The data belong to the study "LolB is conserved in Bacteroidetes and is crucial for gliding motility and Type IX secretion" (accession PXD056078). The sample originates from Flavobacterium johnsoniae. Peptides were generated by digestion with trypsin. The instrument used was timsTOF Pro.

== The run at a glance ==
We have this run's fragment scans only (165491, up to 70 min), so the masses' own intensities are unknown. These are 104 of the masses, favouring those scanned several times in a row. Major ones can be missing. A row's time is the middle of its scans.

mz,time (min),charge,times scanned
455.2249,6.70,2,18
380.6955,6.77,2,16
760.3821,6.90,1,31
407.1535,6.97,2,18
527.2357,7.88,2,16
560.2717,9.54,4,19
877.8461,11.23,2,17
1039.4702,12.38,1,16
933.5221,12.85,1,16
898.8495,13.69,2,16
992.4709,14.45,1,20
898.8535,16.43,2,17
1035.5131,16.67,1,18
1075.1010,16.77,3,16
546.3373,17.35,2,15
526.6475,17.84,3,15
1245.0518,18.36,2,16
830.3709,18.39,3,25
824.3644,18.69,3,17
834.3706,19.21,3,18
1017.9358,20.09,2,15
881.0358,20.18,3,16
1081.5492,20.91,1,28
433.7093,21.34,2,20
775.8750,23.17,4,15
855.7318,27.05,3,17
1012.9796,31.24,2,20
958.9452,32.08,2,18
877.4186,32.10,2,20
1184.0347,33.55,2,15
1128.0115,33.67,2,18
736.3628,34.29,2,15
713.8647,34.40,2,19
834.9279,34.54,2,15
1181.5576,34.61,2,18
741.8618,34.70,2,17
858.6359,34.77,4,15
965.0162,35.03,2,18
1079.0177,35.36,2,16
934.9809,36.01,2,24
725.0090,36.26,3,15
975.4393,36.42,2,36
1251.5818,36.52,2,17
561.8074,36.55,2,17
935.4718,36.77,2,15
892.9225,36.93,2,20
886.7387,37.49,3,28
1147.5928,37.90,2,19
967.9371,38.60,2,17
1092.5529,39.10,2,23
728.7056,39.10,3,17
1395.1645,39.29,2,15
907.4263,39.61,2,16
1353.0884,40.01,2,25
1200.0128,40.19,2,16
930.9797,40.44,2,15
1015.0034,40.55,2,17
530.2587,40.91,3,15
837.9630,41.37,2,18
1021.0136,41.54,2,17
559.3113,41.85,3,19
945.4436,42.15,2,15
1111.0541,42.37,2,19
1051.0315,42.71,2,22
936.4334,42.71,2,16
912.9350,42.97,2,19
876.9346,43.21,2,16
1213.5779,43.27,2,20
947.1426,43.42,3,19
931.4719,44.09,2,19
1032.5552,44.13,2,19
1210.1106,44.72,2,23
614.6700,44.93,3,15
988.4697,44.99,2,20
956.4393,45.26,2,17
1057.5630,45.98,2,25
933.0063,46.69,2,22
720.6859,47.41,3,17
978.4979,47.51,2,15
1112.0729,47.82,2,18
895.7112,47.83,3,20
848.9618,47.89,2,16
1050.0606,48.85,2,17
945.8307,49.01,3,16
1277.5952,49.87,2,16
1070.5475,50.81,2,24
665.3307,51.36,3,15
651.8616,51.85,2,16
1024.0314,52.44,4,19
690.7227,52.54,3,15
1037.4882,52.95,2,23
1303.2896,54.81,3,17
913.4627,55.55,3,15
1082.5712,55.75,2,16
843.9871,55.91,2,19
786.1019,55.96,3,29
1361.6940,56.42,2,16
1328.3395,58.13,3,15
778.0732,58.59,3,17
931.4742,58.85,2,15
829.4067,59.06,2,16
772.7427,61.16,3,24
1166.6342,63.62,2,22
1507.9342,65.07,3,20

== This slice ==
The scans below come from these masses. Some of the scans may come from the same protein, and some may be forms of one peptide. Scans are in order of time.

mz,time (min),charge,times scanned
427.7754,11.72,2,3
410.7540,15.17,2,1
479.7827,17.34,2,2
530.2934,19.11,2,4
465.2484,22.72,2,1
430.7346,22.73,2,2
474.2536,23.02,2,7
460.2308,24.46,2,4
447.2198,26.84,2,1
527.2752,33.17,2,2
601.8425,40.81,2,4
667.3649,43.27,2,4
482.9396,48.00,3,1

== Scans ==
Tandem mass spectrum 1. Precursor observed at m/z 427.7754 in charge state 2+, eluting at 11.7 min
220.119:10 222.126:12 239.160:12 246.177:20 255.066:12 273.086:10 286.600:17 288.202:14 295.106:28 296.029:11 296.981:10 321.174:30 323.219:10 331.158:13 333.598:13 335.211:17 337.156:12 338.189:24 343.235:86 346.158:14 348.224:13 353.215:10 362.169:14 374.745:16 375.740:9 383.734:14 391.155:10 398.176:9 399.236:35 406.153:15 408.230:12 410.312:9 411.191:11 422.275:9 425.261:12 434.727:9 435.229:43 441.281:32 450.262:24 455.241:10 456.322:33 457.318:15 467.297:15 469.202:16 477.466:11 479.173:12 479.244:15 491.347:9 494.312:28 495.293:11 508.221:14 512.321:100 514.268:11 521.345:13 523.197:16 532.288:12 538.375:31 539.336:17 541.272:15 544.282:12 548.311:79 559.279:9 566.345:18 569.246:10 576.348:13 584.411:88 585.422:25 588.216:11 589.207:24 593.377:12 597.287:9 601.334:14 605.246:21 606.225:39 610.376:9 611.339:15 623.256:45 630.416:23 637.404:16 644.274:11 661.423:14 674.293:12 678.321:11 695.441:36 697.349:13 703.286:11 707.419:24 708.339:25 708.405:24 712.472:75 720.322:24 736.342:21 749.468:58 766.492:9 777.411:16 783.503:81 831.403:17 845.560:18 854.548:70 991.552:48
Proposed sequence: AAQKLPVK
Confidence: firm, 99%
Source protein: Large ribosomal subunit protein uL16 (rplP, A5FMZ3)
Assigned peaks:
- 246.177: y2
- 343.235: y3
- 348.224: y6-NH3 2+
- 399.236: b4
- 441.281: int AQKL
- 456.322: y4
- 467.297: int QKLP
- 494.312: b5-H2O
- 495.293: b5-NH3
- 512.321: b5
- 584.411: y5
- 695.441: y6-NH3
- 712.472: y6
- 766.492: y7-NH3
- 783.503: y7
- 854.548: parent

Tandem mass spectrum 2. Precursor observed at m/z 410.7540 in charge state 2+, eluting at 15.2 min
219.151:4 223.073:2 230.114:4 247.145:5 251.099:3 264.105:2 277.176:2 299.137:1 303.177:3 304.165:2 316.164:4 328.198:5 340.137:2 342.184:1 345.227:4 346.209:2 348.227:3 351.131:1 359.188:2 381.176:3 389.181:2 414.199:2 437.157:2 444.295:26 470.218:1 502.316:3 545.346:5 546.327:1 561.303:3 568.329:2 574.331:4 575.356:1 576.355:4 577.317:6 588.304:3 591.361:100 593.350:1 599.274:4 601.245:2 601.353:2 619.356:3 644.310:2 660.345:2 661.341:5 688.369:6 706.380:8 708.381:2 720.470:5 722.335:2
Proposed sequence: TKFVVAR
Confidence: good, 95%
Source protein: Large ribosomal subunit protein uL16 (rplP, A5FMZ3)
Assigned peaks:
- 219.151: int FV-CO
- 247.145: int FV
- 328.198: y3-NH3
- 345.227: y3
- 444.295: y4
- 574.331: y5-NH3
- 575.356: b5
- 591.361: y5

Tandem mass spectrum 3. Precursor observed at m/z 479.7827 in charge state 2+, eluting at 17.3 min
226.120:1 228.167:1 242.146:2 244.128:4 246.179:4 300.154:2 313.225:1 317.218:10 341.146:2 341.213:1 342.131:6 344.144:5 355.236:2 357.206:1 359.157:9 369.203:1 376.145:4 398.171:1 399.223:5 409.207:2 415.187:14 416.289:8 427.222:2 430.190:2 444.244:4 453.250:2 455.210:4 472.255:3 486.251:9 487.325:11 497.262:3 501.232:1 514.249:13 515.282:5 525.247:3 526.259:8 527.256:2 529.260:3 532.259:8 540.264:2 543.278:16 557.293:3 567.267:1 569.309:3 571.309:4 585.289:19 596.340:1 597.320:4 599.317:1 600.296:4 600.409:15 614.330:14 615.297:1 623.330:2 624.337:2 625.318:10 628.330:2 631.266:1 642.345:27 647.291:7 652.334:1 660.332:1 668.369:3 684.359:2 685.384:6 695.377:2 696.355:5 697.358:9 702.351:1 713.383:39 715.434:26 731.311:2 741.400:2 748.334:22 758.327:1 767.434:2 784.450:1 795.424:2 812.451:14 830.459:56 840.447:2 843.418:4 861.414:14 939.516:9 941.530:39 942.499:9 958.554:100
Proposed sequence: KDDIAVAVK
Confidence: firm, 99%
Source protein: Regulator of protease activity HflC, stomatin/prohibitin superfamily (SAMN05444388_108186, A0A1M5RKL2)
Assigned peaks:
- 226.120: b2-H2O
- 244.128: b2
- 246.179: y2
- 300.154: int DIA
- 317.218: y3
- 341.146: b3-H2O
- 342.131: b3-NH3
- 344.144: int DDI
- 355.236: int IAVA
- 359.157: b3
- 399.223: int DIAV
- 416.289: y4
- 455.210: b4-NH3
- 487.325: y5
- 515.282: a5
- 543.278: b5
- 600.409: y6
- 624.337: b6-H2O
- 625.318: b6-NH3
- 642.345: b6
- 685.384: a7
- 695.377: b7-H2O
- 696.355: b7-NH3
- 713.383: b7
- 715.434: y7
- 795.424: b8-NH3
- 812.451: b8
- 830.459: y8
- 958.554: parent

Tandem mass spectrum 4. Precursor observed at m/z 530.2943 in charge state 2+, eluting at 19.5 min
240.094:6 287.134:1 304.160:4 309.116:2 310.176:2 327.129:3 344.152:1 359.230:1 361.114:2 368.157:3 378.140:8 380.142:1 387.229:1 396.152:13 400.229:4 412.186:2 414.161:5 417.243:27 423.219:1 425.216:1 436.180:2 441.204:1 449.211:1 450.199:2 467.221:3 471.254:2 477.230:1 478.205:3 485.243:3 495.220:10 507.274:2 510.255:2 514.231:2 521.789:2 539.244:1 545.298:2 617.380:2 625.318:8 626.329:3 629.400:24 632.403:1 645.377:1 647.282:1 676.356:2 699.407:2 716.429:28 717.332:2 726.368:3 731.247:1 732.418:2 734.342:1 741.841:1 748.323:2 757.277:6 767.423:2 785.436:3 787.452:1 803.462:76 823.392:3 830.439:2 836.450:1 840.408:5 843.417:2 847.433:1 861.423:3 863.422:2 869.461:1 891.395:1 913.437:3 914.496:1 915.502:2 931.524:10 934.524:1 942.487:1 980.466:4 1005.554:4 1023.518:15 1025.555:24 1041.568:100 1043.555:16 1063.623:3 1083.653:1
Proposed sequence: QQSSVIIER
Confidence: firm, 99%
Source protein: Regulator of protease activity HflC, stomatin/prohibitin superfamily (SAMN05444388_108186, A0A1M5RKL2)
Assigned peaks:
- 240.094: b2-NH3
- 287.134: y2-NH3
- 304.160: y2
- 327.129: b3-NH3
- 344.152: b3
- 414.161: b4-NH3
- 417.243: y3
- 521.789: parent-NH3 2+
- 625.318: b6-H2O
- 629.400: y5
- 699.407: y6-NH3
- 716.429: y6
- 785.436: y7-H2O
- 803.462: y7
- 914.496: y8-NH3
- 931.524: y8

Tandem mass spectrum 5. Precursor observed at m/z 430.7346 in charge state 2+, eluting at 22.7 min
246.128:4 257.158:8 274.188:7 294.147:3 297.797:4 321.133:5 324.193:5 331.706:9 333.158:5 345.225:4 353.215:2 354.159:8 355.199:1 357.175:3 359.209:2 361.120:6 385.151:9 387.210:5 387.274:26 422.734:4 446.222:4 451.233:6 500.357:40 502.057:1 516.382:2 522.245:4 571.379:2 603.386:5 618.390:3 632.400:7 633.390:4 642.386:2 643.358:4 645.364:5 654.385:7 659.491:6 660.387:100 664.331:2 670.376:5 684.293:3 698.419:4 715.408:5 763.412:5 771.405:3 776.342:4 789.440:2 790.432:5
Proposed sequence: AEC[Carbamidomethyl]IIVR
Confidence: firm, 99%
Source protein: Large ribosomal subunit protein bL36 (rpmJ, A5FMZ9)
Assigned peaks:
- 257.158: y2-NH3
- 274.188: y2
- 361.120: b3
- 387.210: int C[Carbamidomethyl]II
- 387.274: y3
- 500.357: y4
- 643.358: y5-NH3
- 660.387: y5
- 789.440: y6

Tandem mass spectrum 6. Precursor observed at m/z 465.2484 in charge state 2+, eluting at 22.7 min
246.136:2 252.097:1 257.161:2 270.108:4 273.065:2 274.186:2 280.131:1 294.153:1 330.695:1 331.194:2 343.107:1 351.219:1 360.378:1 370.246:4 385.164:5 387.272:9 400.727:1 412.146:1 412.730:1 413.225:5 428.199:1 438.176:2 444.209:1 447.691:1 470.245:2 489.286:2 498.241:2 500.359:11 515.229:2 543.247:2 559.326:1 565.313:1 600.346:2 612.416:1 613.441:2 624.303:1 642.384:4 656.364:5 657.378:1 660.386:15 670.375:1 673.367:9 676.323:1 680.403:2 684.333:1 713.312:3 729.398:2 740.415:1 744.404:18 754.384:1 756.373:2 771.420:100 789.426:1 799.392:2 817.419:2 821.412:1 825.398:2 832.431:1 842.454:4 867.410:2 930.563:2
Compared with scan 5, the neutral mass is about 69.03 Da heavier. Shared peaks include that scan's y2, y3, y4 and y5.
Proposed sequence: SAE[Dehydrated]C[Carbamidomethyl]IIVR
Confidence: good, 85%
Alternatives: S[Dehydrated]AEC[Carbamidomethyl]IIVR (speculative, 5%)
Positional isomers that this scan does not fully resolve.
Source protein: Large ribosomal subunit protein bL36 (rpmJ, A5FMZ9)
Assigned peaks (best match):
- 252.097: b3-H2O
- 257.161: y2-NH3
- 270.108: b3
- 274.186: y2
- 330.695: y5 2+
- 343.107: int AE[Dehydrated]C[Carbamidomethyl]
- 370.246: y3-NH3
- 387.272: y3
- 412.730: y7-H2O 2+
- 413.225: y7-NH3 2+
- 498.241: int E[Dehydrated]C[Carbamidomethyl]II
- 500.359: y4
- 660.386: y5
- 754.384: y6-NH3
- 771.420: y6
- 842.454: y7

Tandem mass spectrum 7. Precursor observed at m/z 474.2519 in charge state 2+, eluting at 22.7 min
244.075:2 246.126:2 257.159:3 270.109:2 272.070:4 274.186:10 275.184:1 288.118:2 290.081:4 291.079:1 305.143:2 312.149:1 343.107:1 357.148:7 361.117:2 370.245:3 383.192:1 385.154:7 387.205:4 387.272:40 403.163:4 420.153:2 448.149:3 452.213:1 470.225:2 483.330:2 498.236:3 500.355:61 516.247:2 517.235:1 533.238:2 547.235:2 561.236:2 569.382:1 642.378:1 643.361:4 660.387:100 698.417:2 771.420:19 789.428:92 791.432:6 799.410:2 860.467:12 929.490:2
Against scan 6, this peptide measures about 18.01 Da heavier. Shared peaks include that scan's y2, y3, y4 and y5. Moved by the same mass: scan 6's b3 to 288.118, y6 to 789.428, y7 to 860.467.
Proposed sequence: SAEC[Carbamidomethyl]IIVR
Confidence: firm, 99%
Source protein: Large ribosomal subunit protein bL36 (rpmJ, A5FMZ9)
Assigned peaks:
- 257.159: y2-NH3
- 270.109: b3-H2O
- 272.070: int EC[Carbamidomethyl]-H2O
- 274.186: y2
- 288.118: b3
- 290.081: int EC[Carbamidomethyl]
- 343.107: int AEC[Carbamidomethyl]-H2O
- 361.117: int AEC[Carbamidomethyl]
- 370.245: y3-NH3
- 385.154: int EC[Carbamidomethyl]I-H2O
- 387.205: int C[Carbamidomethyl]II
- 387.272: y3
- 403.163: int EC[Carbamidomethyl]I
- 420.153: a4
- 448.149: b4
- 483.330: y4-NH3
- 500.355: y4
- 516.247: int EC[Carbamidomethyl]II
- 533.238: a5
- 561.236: b5
- 643.361: y5-NH3
- 660.387: y5
- 771.420: y6-H2O
- 789.428: y6
- 860.467: y7

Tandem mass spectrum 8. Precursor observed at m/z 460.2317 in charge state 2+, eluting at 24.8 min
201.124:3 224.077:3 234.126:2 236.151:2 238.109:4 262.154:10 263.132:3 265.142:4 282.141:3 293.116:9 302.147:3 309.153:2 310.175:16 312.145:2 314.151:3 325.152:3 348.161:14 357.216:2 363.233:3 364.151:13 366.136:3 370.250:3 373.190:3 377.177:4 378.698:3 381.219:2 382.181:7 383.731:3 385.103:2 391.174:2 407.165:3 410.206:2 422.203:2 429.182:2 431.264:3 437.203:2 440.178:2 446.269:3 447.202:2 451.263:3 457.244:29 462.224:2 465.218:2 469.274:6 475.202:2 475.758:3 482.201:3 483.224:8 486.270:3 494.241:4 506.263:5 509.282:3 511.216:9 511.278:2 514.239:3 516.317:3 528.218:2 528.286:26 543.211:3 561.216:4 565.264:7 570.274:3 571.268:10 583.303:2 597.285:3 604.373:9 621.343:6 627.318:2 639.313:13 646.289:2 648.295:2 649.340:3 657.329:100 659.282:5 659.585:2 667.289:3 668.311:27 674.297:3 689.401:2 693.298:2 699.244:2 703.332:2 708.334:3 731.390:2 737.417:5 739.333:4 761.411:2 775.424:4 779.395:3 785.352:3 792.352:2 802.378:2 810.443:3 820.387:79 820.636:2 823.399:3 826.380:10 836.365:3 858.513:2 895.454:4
Proposed sequence: VYEAFYK
Confidence: firm, 99%
Source protein: Regulator of protease activity HflC, stomatin/prohibitin superfamily (SAMN05444388_108186, A0A1M5RKL2)
Assigned peaks:
- 310.175: y2
- 364.151: int YEA
- 457.244: y3
- 511.216: int YEAF
- 528.286: y4
- 639.313: y5-H2O
- 657.329: y5
- 802.378: y6-H2O
- 820.387: y6

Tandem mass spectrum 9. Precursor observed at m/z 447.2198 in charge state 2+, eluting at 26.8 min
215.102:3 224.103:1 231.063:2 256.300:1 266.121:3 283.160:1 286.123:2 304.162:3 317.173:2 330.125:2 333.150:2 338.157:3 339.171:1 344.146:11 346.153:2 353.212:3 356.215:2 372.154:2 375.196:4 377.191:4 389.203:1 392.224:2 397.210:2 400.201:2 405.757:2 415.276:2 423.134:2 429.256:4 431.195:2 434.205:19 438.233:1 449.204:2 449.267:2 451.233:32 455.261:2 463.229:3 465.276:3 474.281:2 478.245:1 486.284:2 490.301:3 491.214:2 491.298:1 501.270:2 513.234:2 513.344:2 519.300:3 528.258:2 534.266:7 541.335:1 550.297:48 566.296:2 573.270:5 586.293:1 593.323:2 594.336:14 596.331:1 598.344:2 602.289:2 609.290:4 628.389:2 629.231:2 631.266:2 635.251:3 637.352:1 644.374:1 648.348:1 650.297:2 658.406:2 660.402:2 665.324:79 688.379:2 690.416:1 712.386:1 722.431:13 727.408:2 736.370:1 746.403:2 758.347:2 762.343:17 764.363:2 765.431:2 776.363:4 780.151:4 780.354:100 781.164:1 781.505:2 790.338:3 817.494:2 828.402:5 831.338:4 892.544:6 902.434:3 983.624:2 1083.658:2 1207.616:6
Proposed sequence: LDDVFER
Confidence: firm, 99%
Source protein: Regulator of protease activity HflC, stomatin/prohibitin superfamily (SAMN05444388_108186, A0A1M5RKL2)
Assigned peaks:
- 215.102: int DV
- 231.063: int DD
- 304.162: y2
- 344.146: b3
- 434.205: y3-NH3
- 451.233: y3
- 491.214: int DVFE
- 550.297: y4
- 665.324: y5
- 762.343: y6-H2O
- 780.354: y6

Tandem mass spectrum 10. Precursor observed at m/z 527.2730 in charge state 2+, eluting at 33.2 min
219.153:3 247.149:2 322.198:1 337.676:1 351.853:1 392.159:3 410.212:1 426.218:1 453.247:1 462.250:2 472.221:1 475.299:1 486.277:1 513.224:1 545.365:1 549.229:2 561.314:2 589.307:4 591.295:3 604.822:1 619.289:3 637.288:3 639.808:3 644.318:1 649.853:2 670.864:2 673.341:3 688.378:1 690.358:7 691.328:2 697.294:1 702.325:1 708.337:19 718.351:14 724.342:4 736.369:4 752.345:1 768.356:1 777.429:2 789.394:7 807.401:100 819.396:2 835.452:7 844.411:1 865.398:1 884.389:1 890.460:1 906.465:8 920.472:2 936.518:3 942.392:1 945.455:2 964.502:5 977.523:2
Proposed sequence: FVVARDFEA
Confidence: firm, 99%
Source protein: Large ribosomal subunit protein uL16 (rplP, A5FMZ3)
Assigned peaks:
- 219.153: a2
- 247.149: b2
- 619.289: y5-H2O
- 637.288: y5
- 688.378: b6
- 708.337: y6
- 789.394: y7-H2O
- 807.401: y7
- 835.452: b7
- 906.465: y8
- 964.502: b8

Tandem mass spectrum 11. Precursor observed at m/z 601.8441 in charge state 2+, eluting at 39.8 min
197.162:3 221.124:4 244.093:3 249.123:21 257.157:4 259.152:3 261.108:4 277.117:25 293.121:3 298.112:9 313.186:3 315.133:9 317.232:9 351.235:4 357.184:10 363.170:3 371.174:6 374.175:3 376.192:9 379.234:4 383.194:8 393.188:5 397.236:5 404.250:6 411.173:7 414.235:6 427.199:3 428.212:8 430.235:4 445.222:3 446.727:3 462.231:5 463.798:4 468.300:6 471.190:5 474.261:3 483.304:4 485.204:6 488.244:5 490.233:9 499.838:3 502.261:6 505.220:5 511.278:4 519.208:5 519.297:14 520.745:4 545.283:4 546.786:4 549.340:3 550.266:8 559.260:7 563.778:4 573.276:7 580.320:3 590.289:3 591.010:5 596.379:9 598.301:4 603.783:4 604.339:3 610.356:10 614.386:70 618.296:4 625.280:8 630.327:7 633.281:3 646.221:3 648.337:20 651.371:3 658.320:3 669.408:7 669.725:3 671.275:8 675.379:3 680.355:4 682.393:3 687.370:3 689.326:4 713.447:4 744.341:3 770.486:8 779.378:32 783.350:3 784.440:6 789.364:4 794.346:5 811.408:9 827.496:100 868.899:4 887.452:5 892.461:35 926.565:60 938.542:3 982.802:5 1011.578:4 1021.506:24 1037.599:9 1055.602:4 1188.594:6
Proposed sequence: FEVGGVPLSVAK
Confidence: firm, 99%
Source protein: Large ribosomal subunit protein uL16 (rplP, A5FMZ3)
Assigned peaks:
- 249.123: a2
- 277.117: b2
- 313.186: int VGGV
- 376.192: b3
- 404.250: y4
- 462.231: a5
- 490.233: b5
- 519.297: y11-H2O 2+
- 596.379: y6-H2O
- 614.386: y6
- 713.447: y7
- 770.486: y8
- 827.496: y9
- 926.565: y10
- 1037.599: y11-H2O
- 1055.602: y11

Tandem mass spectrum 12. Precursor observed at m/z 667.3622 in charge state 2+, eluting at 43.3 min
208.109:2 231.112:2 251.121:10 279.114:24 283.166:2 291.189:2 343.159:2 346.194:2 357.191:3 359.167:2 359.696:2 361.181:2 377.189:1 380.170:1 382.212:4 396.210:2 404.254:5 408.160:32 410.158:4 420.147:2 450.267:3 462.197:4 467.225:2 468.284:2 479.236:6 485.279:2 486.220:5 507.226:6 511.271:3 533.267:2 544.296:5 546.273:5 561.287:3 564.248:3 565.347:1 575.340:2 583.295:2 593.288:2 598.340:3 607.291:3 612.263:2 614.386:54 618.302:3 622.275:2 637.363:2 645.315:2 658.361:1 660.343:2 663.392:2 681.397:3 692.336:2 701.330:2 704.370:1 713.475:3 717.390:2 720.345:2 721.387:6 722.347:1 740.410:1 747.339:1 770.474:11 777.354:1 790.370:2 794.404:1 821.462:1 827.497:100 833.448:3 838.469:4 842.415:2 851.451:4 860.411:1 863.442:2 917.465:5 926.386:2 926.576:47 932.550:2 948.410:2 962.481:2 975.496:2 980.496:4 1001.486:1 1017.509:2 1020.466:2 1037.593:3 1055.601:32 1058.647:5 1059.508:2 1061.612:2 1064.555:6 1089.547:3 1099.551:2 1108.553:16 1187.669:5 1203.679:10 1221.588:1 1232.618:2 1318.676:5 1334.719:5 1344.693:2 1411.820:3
Compared with scan 11, the neutral mass is about 131.04 Da heavier. Recurring here: scan 11's y4, y6, y8, y9, y10 and y11. Moved by the same mass: that scan's b2 to 408.160 (b3 here), b3 to 507.226 (b4 here).
Proposed sequence: MFEVGGVPLSVAK
Confidence: firm, 99%
Source protein: Large ribosomal subunit protein uL16 (rplP, A5FMZ3)
Assigned peaks:
- 251.121: a2
- 279.114: b2
- 343.159: int EVGG
- 380.170: a3
- 404.254: y4
- 408.160: b3
- 468.284: int PLSVA
- 507.226: b4
- 564.248: b5
- 614.386: y6
- 658.361: parent-H2O 2+
- 720.345: b7
- 770.474: y8
- 827.497: y9
- 926.576: y10
- 1017.509: b10
- 1037.593: y11-H2O
- 1055.601: y11

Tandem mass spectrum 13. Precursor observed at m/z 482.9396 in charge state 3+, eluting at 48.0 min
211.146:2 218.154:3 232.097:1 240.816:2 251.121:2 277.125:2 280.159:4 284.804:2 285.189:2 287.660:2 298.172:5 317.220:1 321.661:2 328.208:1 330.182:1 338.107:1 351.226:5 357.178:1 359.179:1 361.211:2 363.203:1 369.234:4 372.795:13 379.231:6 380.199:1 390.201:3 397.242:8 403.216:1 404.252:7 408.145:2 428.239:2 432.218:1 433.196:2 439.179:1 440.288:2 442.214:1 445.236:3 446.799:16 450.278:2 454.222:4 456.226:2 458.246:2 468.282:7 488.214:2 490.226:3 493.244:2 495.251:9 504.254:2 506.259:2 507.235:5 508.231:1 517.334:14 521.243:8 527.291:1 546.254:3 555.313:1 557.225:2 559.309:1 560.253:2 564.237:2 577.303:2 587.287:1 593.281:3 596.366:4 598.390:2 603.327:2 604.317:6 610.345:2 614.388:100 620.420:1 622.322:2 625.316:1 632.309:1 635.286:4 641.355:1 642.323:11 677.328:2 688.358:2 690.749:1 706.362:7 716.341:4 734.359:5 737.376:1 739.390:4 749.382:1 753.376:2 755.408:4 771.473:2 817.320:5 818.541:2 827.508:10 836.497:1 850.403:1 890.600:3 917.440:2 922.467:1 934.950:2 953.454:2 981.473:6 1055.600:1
Against scan 12, this peptide measures about 113.09 Da heavier. The peaks in common include that scan's y4, y6, y9 and y11. Moved by the same mass: that scan's b3 to 521.243 (b4 here), b5 to 677.328 (b6 here).
Proposed sequence: IMFEVGGVPLSVAK
Confidence: firm, 99%
Source protein: Large ribosomal subunit protein uL16 (rplP, A5FMZ3)
Assigned peaks:
- 218.154: y2
- 317.220: y3
- 404.252: y4
- 468.282: int PLSVA
- 517.334: y5
- 521.243: b4
- 596.366: y6-H2O
- 614.388: y6
- 677.328: b6
- 706.362: a7
- 716.341: b7-H2O
- 734.359: b7
- 827.508: y9
- 1055.600: y11

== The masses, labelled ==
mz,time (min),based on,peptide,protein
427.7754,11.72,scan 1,AAQKLPVK,rplP
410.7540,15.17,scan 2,TKFVVAR,rplP
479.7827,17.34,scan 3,KDDIAVAVK,"Regulator of protease activity HflC, stomatin/prohibitin superfamily (A0A1M5RKL2)"
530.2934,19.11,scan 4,QQSSVIIER,"Regulator of protease activity HflC, stomatin/prohibitin superfamily (A0A1M5RKL2)"
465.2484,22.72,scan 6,SAE[Dehydrated]C[Carbamidomethyl]IIVR (site uncertain),rpmJ
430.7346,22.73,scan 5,AEC[Carbamidomethyl]IIVR,rpmJ
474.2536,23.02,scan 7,SAEC[Carbamidomethyl]IIVR,rpmJ
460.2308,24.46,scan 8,VYEAFYK,"Regulator of protease activity HflC, stomatin/prohibitin superfamily (A0A1M5RKL2)"
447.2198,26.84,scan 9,LDDVFER,"Regulator of protease activity HflC, stomatin/prohibitin superfamily (A0A1M5RKL2)"
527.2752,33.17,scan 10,FVVARDFEA,rplP
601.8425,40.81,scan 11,FEVGGVPLSVAK,rplP
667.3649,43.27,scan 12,MFEVGGVPLSVAK,rplP
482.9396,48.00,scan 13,IMFEVGGVPLSVAK,rplP

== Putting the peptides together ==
- Scans 1, 2, 10, 11, 12 and 13: 6 peptides of Large ribosomal subunit protein uL16 (rplP, A5FMZ3). These scans cover residues 104-117 and 123-141 of its 141 residues.
- Scans 3, 4, 8 and 9: 4 peptides of Regulator of protease activity HflC, stomatin/prohibitin superfamily (SAMN05444388_108186, A0A1M5RKL2). These scans cover residues 25-33, 95-101 and 126-141 of its 327 residues.
- Scans 5, 6 and 7: 2 peptides of Large ribosomal subunit protein bL36 (rpmJ, A5FMZ9). These scans cover residues 11-18 of its 38 residues.